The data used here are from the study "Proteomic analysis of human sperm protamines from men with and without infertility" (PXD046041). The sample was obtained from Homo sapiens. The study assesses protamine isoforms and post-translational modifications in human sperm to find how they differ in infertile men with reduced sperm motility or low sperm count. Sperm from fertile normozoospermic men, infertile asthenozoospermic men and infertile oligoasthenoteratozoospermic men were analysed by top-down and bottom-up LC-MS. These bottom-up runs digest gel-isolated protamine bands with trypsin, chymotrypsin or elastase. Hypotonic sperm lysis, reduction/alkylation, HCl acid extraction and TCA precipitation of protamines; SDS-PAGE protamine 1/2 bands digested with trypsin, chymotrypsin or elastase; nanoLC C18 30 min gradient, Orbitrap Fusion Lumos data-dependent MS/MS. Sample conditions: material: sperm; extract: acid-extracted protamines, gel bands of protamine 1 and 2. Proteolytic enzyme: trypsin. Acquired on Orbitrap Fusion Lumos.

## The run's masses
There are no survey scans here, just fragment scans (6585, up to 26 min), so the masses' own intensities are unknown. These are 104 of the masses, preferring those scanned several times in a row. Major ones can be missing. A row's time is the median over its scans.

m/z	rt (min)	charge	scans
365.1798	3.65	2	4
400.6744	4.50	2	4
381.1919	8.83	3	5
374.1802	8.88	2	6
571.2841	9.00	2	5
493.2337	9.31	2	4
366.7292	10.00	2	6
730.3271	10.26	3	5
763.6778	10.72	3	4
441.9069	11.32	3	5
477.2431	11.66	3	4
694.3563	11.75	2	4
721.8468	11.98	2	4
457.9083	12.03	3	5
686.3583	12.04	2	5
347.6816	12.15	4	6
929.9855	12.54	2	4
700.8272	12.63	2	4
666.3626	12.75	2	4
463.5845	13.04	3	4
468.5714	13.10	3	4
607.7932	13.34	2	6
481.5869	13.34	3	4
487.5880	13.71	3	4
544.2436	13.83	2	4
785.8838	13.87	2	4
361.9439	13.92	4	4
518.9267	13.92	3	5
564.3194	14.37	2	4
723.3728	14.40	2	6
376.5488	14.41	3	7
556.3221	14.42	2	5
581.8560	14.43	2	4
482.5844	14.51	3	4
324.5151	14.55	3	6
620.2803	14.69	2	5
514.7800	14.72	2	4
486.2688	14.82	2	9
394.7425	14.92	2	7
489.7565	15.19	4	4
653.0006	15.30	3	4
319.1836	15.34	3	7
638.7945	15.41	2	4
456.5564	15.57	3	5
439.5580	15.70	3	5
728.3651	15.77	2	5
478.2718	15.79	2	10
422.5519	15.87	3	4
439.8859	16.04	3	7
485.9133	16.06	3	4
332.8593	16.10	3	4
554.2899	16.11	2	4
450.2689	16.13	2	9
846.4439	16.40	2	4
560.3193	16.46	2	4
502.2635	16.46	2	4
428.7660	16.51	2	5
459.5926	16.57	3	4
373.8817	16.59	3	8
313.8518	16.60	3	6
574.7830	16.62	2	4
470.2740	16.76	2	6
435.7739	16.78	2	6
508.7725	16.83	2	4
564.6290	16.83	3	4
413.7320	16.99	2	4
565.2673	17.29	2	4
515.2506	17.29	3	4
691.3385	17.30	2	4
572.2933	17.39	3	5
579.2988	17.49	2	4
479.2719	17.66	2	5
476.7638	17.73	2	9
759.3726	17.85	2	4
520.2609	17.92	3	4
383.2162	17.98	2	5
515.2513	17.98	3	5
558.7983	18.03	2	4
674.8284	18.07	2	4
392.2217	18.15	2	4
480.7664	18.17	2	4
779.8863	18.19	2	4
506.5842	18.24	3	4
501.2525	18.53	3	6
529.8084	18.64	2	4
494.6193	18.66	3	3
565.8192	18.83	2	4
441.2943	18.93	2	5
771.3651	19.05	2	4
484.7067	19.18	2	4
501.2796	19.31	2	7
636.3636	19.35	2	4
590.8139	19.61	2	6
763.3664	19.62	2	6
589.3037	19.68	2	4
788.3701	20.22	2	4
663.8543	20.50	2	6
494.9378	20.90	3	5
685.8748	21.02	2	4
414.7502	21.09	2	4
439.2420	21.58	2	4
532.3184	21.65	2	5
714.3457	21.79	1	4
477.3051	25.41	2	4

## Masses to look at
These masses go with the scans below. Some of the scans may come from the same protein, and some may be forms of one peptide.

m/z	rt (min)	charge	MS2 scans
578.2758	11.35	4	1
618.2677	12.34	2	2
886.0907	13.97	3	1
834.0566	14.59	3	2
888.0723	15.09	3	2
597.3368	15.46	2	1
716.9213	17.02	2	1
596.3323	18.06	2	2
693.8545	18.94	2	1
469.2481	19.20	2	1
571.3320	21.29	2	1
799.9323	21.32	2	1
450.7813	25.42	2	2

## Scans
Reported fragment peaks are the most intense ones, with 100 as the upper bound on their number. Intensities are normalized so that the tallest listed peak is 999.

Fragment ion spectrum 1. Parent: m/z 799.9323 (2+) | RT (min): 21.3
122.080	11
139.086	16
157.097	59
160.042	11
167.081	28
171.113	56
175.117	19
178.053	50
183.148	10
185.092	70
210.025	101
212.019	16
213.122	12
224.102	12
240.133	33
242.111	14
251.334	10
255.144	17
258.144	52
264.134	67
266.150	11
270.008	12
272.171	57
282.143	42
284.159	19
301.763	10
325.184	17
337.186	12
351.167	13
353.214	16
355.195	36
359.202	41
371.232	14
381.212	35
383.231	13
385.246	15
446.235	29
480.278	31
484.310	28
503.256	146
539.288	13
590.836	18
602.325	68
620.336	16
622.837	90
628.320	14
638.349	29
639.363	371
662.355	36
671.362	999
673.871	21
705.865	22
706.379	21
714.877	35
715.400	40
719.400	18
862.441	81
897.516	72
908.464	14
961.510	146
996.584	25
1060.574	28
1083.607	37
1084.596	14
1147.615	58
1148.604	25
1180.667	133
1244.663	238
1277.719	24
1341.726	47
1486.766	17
Peak annotations:
175.117 → y1 +R
272.171 → y2 +P
359.202 → y3 +S
446.235 → y4 +S
503.256 → y5 +G
602.325 → y6 +V
715.400 → y7 +L
862.441 → y8 +M[+15.9949]
961.510 → y9 +V
1060.574 → y10 +V
1147.615 → y11 +S
1244.663 → y12 +P
622.837 → y12 2+
1341.726 → y13 +P
671.362 → y13 2+
714.877 → y14 2+ +S
171.113 → b2 +IG
258.144 → b3 +S
355.195 → b4 +P
539.288 → b6 +PS
638.349 → b7 +V
255.144 → y2-NH3
897.516 → y9-CH4SO
996.584 → y10-CH4SO
1083.607 → y11-CH4SO
1180.667 → y12-CH4SO
590.836 → y12-CH4SO 2+
1277.719 → y13-CH4SO
639.363 → y13-CH4SO 2+
662.355 → y13-H2O 2+
705.865 → y14-H2O 2+
240.133 → b3-H2O
337.186 → b4-H2O
620.336 → b7-H2O
719.400 → b8-H2O
157.097 → internal-VG
167.081 → internal-SP-H2O
185.092 → internal-SP
224.102 → internal-GSP-H2O
242.111 → internal-GSP
264.134 → internal-SPP-H2O
266.150 → internal-PSV-H2O
282.143 → internal-SPP
284.159 → internal-PSV
381.212 → internal-PPSV
383.231 → internal-PSVV
480.278 → internal-PPSVV
ID: IGSPPSVVM[+15.9949]LVGSSPR - firm

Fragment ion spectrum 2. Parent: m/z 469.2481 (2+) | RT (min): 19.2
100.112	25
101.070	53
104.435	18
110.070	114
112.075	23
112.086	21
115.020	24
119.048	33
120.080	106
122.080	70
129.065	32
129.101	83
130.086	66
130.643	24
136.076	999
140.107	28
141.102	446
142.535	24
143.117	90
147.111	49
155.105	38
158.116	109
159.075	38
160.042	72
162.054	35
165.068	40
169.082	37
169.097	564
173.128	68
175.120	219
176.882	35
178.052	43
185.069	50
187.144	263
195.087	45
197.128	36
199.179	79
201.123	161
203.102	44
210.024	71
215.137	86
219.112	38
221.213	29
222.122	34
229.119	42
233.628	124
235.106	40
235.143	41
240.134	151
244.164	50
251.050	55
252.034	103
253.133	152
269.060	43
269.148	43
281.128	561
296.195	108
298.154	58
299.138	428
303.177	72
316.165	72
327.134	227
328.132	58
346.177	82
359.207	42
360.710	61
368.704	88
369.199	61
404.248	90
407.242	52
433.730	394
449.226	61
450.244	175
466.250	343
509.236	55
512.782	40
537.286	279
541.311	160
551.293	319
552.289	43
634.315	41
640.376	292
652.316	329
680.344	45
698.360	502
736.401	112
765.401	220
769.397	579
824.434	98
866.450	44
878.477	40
Peak annotations:
175.120 → y1 +R
303.177 → y3 +GA
450.244 → y4 +F
551.293 → y5 +T
698.360 → y6 +F
769.397 → y7 +A
866.450 → y8 +P
433.730 → y8 2+
169.097 → b2 +AP
240.134 → b3 +A
680.344 → y6-H2O
222.122 → b3-H2O
141.102 → a2
316.165 → internal-PAF
112.086 → imm R-NH3
120.080 → imm F
ID: APAFTFGAR - firm

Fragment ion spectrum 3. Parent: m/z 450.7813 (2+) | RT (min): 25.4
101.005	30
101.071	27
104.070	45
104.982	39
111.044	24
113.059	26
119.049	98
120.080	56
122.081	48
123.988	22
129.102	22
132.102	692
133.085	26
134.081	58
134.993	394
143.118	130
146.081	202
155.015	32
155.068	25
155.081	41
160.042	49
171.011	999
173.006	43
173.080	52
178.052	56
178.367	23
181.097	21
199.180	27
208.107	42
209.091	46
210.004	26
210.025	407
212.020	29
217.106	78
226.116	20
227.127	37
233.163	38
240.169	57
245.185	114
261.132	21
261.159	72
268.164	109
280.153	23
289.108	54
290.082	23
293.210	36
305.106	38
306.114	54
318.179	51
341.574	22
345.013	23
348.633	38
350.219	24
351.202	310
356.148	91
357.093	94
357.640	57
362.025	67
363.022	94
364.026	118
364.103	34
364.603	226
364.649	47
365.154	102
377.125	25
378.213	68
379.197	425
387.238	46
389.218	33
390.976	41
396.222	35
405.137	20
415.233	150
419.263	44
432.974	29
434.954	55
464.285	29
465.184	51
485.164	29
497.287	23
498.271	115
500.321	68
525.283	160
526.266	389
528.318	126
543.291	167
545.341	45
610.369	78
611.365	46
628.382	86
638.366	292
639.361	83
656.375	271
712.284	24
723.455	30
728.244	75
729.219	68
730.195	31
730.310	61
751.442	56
Peak annotations:
132.102 → y1 +L
245.185 → y2 +I
226.116 → b2 +QP
396.222 → b4 +GI
543.291 → b5 +F
656.375 → b6 +L
208.107 → b2-H2O
209.091 → b2-NH3
378.213 → b4-H2O
379.197 → b4-NH3
525.283 → b5-H2O
526.266 → b5-NH3
638.366 → b6-H2O
751.442 → b7-H2O
101.071 → a1
628.382 → a6
268.164 → internal-PGI
318.179 → internal-GIF
415.233 → internal-PGIF
528.318 → internal-PGIFL
120.080 → imm F
ID: QPGIFLIL - good

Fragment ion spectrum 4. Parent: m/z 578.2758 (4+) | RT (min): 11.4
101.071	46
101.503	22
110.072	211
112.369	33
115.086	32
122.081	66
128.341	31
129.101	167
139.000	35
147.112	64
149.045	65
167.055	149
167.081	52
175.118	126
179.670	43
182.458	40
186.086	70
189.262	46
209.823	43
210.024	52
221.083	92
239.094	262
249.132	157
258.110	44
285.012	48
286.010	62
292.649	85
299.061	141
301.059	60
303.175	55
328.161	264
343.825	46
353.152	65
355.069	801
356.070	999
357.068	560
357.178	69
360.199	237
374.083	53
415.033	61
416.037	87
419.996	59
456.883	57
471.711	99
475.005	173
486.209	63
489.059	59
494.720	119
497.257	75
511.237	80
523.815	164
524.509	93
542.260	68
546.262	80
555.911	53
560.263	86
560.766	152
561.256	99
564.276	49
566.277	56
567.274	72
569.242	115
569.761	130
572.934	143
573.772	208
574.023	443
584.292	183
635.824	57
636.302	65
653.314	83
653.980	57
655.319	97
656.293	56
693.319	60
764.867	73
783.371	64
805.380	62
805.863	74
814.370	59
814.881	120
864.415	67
Peak annotations:
175.118 → y1 +R
303.175 → y3 +GA
360.199 → y4 +G
497.257 → y5 +H
249.132 → y5 2+
584.292 → y6 +S
292.649 → y6 2+
635.824 → y12 2+
864.415 → y16 2+
653.314 → y18 3+ +TE
546.262 → y20 4+ +SH
353.152 → b4
783.371 → b8
656.293 → b12 2+
814.370 → b15 2+ +SQT
566.277 → y6-H2O
567.274 → y6-NH3
805.380 → y15-NH3 2+
569.242 → b11-H2O 2+
805.863 → b15-NH3 2+
101.071 → a2
573.772 → p-H2O 4+
574.023 → p-NH3 4+
186.086 → internal-GGA
357.178 → internal-VEQ
110.072 → imm H
ID: AGSHTETVEQDRSQTVSHGGAR - firm

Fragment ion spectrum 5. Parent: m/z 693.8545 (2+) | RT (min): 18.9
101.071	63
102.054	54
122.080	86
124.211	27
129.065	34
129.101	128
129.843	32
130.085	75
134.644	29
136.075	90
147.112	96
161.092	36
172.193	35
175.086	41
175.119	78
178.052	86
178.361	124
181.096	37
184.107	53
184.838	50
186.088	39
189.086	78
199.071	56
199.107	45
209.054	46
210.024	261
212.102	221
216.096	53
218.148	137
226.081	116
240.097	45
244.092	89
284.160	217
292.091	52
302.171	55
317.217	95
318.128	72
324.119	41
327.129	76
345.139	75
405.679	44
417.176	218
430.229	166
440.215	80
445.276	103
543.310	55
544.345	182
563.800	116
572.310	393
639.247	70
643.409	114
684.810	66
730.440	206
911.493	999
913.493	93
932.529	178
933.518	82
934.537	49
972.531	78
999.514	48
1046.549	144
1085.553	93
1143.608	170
Peak annotations:
147.112 → y1 +K
218.148 → y2 +A
317.217 → y3 +V
445.276 → y4 +Q
544.345 → y5 +V
643.409 → y6 +V
730.440 → y7 +S
1046.549 → y9 +NW[+15.9949]
1143.608 → y10 +P
572.310 → y10 2+
244.092 → b2 +EN
129.101 → y1-H2O
130.085 → y1-NH3
563.800 → y10-NH3 2+
226.081 → b2-H2O
324.119 → b3-NH3
639.247 → b5-H2O
102.054 → a1
216.096 → a2
101.071 → imm Q
ID: ENPNW[+15.9949]SVVQVAK - fair

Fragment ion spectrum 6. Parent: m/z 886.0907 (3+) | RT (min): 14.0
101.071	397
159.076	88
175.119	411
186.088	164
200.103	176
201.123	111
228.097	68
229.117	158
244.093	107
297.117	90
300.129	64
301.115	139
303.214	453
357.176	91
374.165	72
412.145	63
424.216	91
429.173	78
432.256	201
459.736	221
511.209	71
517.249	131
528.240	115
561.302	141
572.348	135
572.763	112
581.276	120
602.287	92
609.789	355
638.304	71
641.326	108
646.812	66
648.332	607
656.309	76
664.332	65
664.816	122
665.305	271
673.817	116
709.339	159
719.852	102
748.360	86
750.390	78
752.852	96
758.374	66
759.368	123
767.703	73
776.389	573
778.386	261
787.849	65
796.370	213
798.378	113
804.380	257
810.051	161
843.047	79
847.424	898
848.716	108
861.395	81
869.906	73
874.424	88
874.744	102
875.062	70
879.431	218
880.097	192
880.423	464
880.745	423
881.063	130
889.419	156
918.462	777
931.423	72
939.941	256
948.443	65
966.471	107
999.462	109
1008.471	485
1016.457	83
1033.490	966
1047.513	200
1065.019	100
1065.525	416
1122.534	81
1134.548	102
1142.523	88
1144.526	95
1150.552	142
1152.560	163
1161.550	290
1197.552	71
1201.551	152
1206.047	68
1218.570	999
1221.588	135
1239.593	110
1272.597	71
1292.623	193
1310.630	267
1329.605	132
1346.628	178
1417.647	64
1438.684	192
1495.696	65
Peak annotations:
175.119 → y1 +R
303.214 → y2 +K
432.256 → y3 +E
561.302 → y4 +E
648.332 → y5 +S
776.389 → y6 +Q
847.424 → y7 +A
424.216 → y7 2+
918.462 → y8 +A
459.736 → y8 2+
1033.490 → y9 +D
517.249 → y9 2+
1161.550 → y10 +Q
581.276 → y10 2+
1218.570 → y11 +G
609.789 → y11 2+
1346.628 → y12 +Q
673.817 → y12 2+
709.339 → y13 2+ +A
752.852 → y14 2+ +S
796.370 → y15 2+ +S
889.419 → y17 2+ +SV
939.941 → y18 2+ +T
1008.471 → y19 2+ +H
1065.019 → y20 2+ +L
1150.552 → y22 2+ +GN
810.051 → y23 3+ +Q
229.117 → b2 +LD
357.176 → b3 +Q
528.240 → b5 +GN
641.326 → b6 +L
778.386 → b7 +H
879.431 → b8 +T
966.471 → b9 +S
1065.525 → b10 +V
1152.560 → b11 +S
1239.593 → b12 +S
1310.630 → b13 +A
1438.684 → b14 +Q
719.852 → b14 2+
1495.696 → b15 +G
748.360 → b15 2+
869.906 → b17 2+ +QD
758.374 → y6-H2O
759.368 → y6-NH3
1016.457 → y9-NH3
1144.526 → y10-NH3
572.763 → y10-NH3 2+
1201.551 → y11-NH3
1329.605 → y12-NH3
664.816 → y12-H2O 2+
665.305 → y12-NH3 2+
787.849 → y15-NH3 2+
931.423 → y18-NH3 2+
999.462 → y19-H2O 2+
511.209 → b5-NH3
948.443 → b9-H2O
1047.513 → b10-H2O
1134.548 → b11-H2O
1221.588 → b12-H2O
1292.623 → b13-H2O
646.812 → b13-H2O 2+
861.395 → b17-NH3 2+
201.123 → a2
750.390 → a7
880.423 → p-NH3 3+
159.076 → internal-SA
186.088 → internal-QG
200.103 → internal-AQ
244.093 → internal-DQ
300.129 → internal-QGN
301.115 → internal-DQG
374.165 → internal-SSAQ
429.173 → internal-QGQD
101.071 → imm Q
ID: LDQGNLHTSVSSAQGQDAAQSEEKR - firm

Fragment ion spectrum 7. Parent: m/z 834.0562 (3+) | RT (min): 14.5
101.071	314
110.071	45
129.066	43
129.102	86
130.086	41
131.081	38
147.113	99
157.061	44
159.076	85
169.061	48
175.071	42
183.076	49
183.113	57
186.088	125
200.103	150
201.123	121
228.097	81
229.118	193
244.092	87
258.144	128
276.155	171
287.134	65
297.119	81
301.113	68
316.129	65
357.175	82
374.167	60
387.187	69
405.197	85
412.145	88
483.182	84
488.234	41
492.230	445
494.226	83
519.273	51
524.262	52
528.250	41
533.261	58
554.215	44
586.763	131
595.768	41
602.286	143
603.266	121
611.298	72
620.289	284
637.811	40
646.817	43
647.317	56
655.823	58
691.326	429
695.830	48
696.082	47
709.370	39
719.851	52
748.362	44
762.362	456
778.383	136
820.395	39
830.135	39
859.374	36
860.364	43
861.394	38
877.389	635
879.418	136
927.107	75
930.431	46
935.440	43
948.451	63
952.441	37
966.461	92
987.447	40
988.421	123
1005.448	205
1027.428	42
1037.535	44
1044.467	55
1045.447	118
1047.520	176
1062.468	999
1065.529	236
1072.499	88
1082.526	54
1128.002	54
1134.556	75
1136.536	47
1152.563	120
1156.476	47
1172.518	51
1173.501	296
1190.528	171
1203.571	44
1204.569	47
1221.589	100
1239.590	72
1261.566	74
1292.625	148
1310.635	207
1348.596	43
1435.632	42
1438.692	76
Against scan 6, this peptide measures about 156.10 Da lighter. Shared peaks include scan 6's b9, b10, b11, b12, b13, b14, b14 2+ and b15 2+. Moved by the same mass: that scan's y2 to 147.113 (y1 here), y3 to 276.155 (y2 here), y4 to 405.197 (y3 here), y5 to 492.230 (y4 here), y6 to 620.289 (y5 here).
Peak annotations:
147.113 → y1 +K
276.155 → y2 +E
405.197 → y3 +E
492.230 → y4 +S
620.289 → y5 +Q
691.326 → y6 +A
762.362 → y7 +A
877.389 → y8 +D
1005.448 → y9 +Q
1062.468 → y10 +G
1190.528 → y11 +Q
595.768 → y11 2+
1261.566 → y12 +A
1348.596 → y13 +S
1435.632 → y14 +S
930.431 → y18 2+
1072.499 → y21 2+ +GNL
1136.536 → y22 2+ +Q
229.118 → b2 +LD
357.175 → b3 +Q
778.383 → b7
966.461 → b9 +TS
1065.529 → b10 +V
1152.563 → b11 +S
1239.590 → b12 +S
1310.635 → b13 +A
655.823 → b13 2+
1438.692 → b14 +Q
719.851 → b14 2+
748.362 → b15 2+ +G
129.102 → y1-H2O
130.086 → y1-NH3
258.144 → y2-H2O
387.187 → y3-H2O
603.266 → y5-NH3
859.374 → y8-H2O
860.364 → y8-NH3
987.447 → y9-H2O
988.421 → y9-NH3
494.226 → y9-H2O 2+
1044.467 → y10-H2O
1045.447 → y10-NH3
1172.518 → y11-H2O
1173.501 → y11-NH3
586.763 → y11-H2O 2+
1128.002 → y22-NH3 2+
948.451 → b9-H2O
1047.520 → b10-H2O
524.262 → b10-H2O 2+
1134.556 → b11-H2O
1221.589 → b12-H2O
611.298 → b12-H2O 2+
1292.625 → b13-H2O
646.817 → b13-H2O 2+
861.394 → b17-NH3 2+
201.123 → a2
1037.535 → a10
131.081 → internal-SA-CO
157.061 → internal-SS-H2O
159.076 → internal-SA
175.071 → internal-SS
186.088 → internal-QG
200.103 → internal-AQ
244.092 → internal-DQ
287.134 → internal-SAQ
301.113 → internal-DQG
374.167 → internal-SSAQ
101.071 → imm Q
110.071 → imm H
647.317 → b13-H2O 2+ M+1
ID: LDQGNLHTSVSSAQGQDAAQSEEK - firm

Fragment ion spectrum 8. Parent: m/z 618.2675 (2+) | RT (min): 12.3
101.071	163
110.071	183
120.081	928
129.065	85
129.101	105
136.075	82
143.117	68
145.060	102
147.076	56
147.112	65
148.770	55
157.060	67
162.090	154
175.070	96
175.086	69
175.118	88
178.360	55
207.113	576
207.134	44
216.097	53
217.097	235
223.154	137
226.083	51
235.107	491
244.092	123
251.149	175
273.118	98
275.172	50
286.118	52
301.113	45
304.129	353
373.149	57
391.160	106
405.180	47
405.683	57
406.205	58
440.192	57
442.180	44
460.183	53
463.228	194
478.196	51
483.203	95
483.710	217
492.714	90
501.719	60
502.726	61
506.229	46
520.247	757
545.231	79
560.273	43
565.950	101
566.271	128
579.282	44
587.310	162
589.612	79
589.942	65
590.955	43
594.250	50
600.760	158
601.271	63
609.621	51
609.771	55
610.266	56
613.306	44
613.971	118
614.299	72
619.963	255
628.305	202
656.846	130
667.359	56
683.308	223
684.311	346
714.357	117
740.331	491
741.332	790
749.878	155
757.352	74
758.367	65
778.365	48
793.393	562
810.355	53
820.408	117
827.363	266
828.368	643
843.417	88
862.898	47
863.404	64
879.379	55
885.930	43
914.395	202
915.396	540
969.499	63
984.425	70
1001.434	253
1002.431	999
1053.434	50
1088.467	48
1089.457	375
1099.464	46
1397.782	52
Peak annotations:
175.118 → y1 +R
406.205 → y4 +GSS
463.228 → y5 +G
520.247 → y6 +G
683.308 → y7 +Y
740.331 → y8 +G
827.363 → y9 +S
914.395 → y10 +S
1001.434 → y11 +S
1088.467 → y12 +S
235.107 → b2 +FS
405.180 → y9-H2O 2+
217.097 → b2-H2O
304.129 → b3-H2O
391.160 → b4-H2O
478.196 → b5-H2O
207.113 → a2
120.081 → imm F
136.075 → imm Y
ID: FSSSSGYGGGSSR - firm

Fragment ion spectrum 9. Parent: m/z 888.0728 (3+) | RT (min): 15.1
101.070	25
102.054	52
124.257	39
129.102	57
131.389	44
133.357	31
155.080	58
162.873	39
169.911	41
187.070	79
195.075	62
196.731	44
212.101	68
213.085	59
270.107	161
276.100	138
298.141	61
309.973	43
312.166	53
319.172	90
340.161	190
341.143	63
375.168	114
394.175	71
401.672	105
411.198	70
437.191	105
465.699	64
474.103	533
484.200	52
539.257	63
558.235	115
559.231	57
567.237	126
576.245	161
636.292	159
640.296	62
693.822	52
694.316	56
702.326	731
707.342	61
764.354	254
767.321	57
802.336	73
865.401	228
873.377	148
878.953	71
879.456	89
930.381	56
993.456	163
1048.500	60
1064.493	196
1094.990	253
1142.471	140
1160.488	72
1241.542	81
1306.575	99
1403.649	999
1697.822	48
Peak annotations:
319.172 → y3 +SGR
636.292 → y6 +STE
764.354 → y8 +GA
865.401 → y9 +T
993.456 → y10 +Q
1064.493 → y11 +A
1306.575 → y14 +GGQ
1403.649 → y15 +P
702.326 → y15 2+
276.100 → b2 +M[+15.9949]Q
375.168 → b3 +V
576.245 → b5 +SN
802.336 → b7 +PE
873.377 → b8 +A
1160.488 → b11 +GET
693.822 → y15-NH3 2+
212.101 → b2-CH4SO
558.235 → b5-H2O
1142.471 → b11-H2O
1241.542 → b12-H2O
155.080 → internal-PG
187.070 → internal-GE
298.141 → internal-PEA
340.161 → internal-PGGQ
341.143 → internal-NPE
411.198 → internal-PGGQA
484.200 → internal-PEAGE
539.257 → internal-PGGQAQ
101.070 → imm Q
102.054 → imm E
ID: M[+15.9949]QVSNPEAGETVPGGQAQTGASTESGR - firm

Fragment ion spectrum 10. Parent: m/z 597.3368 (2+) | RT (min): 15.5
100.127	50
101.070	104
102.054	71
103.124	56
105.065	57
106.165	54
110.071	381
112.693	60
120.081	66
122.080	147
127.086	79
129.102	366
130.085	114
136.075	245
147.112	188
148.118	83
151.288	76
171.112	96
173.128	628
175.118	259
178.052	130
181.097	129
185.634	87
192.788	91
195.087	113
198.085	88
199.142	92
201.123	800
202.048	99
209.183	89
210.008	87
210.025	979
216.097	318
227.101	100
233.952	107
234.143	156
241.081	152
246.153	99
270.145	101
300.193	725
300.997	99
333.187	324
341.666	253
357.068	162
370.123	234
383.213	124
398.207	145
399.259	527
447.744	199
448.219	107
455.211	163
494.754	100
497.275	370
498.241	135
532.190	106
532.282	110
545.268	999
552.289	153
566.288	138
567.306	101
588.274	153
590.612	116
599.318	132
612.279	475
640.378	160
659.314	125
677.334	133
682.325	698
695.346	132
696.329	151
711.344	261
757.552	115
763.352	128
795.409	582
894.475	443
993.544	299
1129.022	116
Peak annotations:
175.118 → y1 +R
333.187 → y3 +TG
448.219 → y4 +D
545.268 → y5 +P
682.325 → y6 +H
341.666 → y6 2+
795.409 → y7 +I
398.207 → y7 2+
894.475 → y8 +V
447.744 → y8 2+
993.544 → y9 +V
497.275 → y9 2+
201.123 → b2 +SI
300.193 → b3 +V
399.259 → b4 +V
173.128 → a2
199.142 → internal-VV
110.071 → imm H
ID: SIVVIHPDTGR - firm

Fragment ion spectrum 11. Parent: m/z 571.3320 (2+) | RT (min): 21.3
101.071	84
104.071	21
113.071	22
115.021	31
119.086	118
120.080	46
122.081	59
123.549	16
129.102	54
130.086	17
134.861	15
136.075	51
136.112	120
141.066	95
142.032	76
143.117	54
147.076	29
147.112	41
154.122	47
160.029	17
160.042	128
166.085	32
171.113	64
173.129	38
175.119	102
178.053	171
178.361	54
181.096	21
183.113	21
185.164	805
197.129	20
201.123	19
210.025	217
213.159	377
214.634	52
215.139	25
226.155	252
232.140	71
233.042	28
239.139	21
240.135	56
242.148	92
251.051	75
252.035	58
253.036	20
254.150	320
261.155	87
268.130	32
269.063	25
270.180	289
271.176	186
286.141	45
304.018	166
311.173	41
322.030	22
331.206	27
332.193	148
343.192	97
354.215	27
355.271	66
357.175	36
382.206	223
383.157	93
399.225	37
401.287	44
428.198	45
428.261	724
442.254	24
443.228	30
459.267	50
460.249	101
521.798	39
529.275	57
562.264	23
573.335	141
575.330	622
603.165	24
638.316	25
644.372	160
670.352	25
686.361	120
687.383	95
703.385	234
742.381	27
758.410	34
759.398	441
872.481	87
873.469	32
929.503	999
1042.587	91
Peak annotations:
147.112 → y1 +K
261.155 → y3 +GG
332.193 → y4 +A
460.249 → y5 +Q
573.335 → y6 +L
644.372 → y7 +A
759.398 → y8 +D
872.481 → y9 +L
929.503 → y10 +G
1042.587 → y11 +L
521.798 → y11 2+
213.159 → b2 +VL
270.180 → b3 +G
129.102 → y1-H2O
130.086 → y1-NH3
443.228 → y5-NH3
185.164 → a2
286.141 → internal-GLD
357.175 → internal-GLDA
399.225 → internal-LGLD
101.071 → imm Q
ID: VLGLDALQAGGK - firm

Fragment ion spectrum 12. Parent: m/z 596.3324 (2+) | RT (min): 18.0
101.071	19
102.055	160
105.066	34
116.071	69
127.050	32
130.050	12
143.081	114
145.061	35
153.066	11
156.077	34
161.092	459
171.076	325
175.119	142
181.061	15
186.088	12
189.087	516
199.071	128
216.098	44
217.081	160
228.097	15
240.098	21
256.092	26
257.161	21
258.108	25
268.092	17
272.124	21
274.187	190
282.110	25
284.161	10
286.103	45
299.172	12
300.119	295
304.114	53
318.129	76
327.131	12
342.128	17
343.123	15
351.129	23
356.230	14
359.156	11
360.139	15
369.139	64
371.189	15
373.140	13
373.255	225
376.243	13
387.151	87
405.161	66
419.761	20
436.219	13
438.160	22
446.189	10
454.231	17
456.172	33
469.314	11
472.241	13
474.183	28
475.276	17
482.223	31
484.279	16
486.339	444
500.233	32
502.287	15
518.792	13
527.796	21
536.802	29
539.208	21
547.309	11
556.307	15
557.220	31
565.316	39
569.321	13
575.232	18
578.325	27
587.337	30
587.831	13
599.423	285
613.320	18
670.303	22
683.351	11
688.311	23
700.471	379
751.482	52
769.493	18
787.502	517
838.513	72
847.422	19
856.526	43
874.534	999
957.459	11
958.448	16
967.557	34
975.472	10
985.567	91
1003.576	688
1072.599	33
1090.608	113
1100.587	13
Peak annotations:
175.119 → y1 +R
274.187 → y2 +V
373.255 → y3 +V
486.339 → y4 +L
599.423 → y5 +I
700.471 → y6 +T
787.502 → y7 +S
874.534 → y8 +S
1003.576 → y9 +E
502.287 → y9 2+
1090.608 → y10 +S
189.087 → b2 +TS
318.129 → b3 +E
405.161 → b4 +S
257.161 → y2-NH3
356.230 → y3-NH3
469.314 → y4-NH3
769.493 → y7-H2O
856.526 → y8-H2O
985.567 → y9-H2O
1072.599 → y10-H2O
536.802 → y10-H2O 2+
171.076 → b2-H2O
300.119 → b3-H2O
387.151 → b4-H2O
474.183 → b5-H2O
575.232 → b6-H2O
688.311 → b7-H2O
161.092 → a2
199.071 → internal-SE-H2O
217.081 → internal-SE
286.103 → internal-SES-H2O
304.114 → internal-SES
102.055 → imm E
ID: TSESSTILVVR - firm

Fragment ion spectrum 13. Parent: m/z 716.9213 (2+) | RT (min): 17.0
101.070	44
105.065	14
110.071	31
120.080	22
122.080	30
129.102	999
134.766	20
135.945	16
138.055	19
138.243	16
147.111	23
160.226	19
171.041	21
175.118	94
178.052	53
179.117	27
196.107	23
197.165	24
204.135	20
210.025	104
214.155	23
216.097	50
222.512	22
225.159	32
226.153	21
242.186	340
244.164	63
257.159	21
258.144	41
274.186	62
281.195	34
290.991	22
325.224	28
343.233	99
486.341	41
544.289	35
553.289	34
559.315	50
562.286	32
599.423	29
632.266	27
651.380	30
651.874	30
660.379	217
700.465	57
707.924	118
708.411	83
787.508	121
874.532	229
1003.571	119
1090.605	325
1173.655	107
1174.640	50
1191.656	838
Compared with scan 12, the neutral mass is about 241.18 Da heavier. The peaks in common include that scan's y2, y4, y5, y6, y7, y8, y9 and y10. Shifted by that mass: that scan's b3 to 559.315 (b5 here).
Peak annotations:
175.118 → y1 +R
274.186 → y2 +V
486.341 → y4 +LV
599.423 → y5 +I
700.465 → y6 +T
787.508 → y7 +S
874.532 → y8 +S
1003.571 → y9 +E
1090.605 → y10 +S
1191.656 → y11 +T
660.379 → y12 2+ +K
242.186 → b2 +LK
343.233 → b3 +T
559.315 → b5 +SE
257.159 → y2-NH3
1173.655 → y11-H2O
1174.640 → y11-NH3
651.380 → y12-H2O 2+
651.874 → y12-NH3 2+
225.159 → b2-NH3
325.224 → b3-H2O
707.924 → p-H2O 2+
708.411 → p-NH3 2+
ID: LKTSESSTILVVR - firm

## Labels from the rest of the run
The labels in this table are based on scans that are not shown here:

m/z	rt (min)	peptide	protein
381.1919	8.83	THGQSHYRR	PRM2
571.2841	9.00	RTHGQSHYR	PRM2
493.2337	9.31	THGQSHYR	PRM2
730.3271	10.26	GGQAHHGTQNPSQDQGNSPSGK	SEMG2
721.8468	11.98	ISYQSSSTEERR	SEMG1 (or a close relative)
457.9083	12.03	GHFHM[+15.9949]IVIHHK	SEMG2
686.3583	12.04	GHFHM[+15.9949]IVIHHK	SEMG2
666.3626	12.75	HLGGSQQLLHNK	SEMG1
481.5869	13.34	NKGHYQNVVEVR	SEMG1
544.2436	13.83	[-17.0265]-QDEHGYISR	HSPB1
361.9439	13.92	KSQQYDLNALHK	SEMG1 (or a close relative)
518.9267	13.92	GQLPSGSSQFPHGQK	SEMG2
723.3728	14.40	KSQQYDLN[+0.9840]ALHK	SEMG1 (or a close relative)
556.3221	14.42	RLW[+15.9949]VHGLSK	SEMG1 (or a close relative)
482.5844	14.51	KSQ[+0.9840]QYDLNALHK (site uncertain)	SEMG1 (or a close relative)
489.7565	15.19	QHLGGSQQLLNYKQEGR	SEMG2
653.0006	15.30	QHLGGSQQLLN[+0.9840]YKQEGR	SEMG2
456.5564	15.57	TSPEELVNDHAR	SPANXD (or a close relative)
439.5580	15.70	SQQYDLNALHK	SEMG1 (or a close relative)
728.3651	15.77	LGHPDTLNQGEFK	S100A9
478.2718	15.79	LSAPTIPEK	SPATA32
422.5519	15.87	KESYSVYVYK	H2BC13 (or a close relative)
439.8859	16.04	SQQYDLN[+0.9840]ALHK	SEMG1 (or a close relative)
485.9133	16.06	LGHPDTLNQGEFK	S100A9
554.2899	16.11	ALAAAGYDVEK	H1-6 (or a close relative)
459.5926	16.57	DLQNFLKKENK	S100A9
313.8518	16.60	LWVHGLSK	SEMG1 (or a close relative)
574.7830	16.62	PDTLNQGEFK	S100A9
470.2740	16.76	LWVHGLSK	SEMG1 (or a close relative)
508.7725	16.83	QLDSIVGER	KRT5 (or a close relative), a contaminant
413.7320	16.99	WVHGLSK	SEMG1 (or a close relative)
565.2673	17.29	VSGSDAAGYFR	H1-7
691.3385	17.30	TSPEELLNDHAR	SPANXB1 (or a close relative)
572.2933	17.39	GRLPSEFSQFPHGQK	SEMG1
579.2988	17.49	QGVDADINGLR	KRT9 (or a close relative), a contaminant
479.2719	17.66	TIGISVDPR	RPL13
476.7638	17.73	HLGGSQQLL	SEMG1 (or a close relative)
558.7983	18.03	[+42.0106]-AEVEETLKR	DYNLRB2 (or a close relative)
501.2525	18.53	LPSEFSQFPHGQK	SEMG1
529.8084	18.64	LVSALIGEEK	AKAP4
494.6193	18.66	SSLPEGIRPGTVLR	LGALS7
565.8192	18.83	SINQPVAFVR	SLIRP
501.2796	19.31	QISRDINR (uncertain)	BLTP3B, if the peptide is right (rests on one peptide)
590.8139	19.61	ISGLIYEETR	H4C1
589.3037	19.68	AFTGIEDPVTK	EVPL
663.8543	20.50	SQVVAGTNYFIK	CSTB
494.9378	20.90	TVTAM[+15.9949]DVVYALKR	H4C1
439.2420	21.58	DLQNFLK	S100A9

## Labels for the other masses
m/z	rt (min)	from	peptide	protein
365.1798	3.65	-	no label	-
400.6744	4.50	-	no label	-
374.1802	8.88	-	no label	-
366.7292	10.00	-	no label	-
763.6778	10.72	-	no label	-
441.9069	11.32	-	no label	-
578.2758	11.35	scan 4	AGSHTETVEQDRSQTVSHGGAR	CRNN
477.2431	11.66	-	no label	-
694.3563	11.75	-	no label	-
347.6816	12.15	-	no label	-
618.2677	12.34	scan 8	FSSSSGYGGGSSR	KRT9 (or a close relative), a contaminant
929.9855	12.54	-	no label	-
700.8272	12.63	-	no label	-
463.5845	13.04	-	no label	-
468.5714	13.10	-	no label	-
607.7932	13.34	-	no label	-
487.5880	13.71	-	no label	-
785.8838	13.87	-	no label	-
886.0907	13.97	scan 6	LDQGNLHTSVSSAQGQDAAQSEEKR	CRNN
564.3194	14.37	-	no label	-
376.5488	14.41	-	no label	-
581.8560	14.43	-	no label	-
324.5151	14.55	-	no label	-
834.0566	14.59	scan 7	LDQGNLHTSVSSAQGQDAAQSEEK	CRNN
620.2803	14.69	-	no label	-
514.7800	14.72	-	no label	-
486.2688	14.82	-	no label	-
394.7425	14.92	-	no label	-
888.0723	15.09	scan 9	M[+15.9949]QVSNPEAGETVPGGQAQTGASTESGR	CRNN
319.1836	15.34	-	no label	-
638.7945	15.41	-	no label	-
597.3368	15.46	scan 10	SIVVIHPDTGR	PPL
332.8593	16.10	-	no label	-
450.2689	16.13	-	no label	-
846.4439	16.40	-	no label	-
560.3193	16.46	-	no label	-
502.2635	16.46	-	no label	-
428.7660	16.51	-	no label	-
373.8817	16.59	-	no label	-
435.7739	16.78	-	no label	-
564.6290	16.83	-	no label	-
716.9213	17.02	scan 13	LKTSESSTILVVR	SPANXD (or a close relative)
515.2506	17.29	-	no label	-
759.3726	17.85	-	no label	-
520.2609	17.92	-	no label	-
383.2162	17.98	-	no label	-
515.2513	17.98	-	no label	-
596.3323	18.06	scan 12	TSESSTILVVR	SPANXD (or a close relative)
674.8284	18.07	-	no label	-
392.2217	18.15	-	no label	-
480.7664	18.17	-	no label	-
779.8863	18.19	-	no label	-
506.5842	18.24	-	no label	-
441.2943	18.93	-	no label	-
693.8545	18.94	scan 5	ENPNW[+15.9949]SVVQVAK (uncertain)	HMGB4, if the peptide is right
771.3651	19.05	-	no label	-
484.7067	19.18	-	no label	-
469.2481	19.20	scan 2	APAFTFGAR	CIMAP1B
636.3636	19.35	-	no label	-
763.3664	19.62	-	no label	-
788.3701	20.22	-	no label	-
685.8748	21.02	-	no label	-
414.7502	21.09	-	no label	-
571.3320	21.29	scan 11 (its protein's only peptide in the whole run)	VLGLDALQAGGK	DCDC2C (rests on one peptide)
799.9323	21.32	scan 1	IGSPPSVVM[+15.9949]LVGSSPR	IQCN
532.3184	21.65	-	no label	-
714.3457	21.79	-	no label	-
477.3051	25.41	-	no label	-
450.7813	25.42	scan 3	QPGIFLIL	P3R3URF

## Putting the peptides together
- Scans 4, 6, 7 and 9: 4 peptides of Cornulin (CRNN, Q9UBG3). These scans cover residues 351-372, 388-414 and 455-479 of its 495 residues.
- Scans 12 and 13: 2 peptides of Sperm protein associated with the nucleus on the X chromosome D (SPANXD, Q9BXN6). These scans cover residues 42-54 of its 97 residues. Each could also come from a close relative.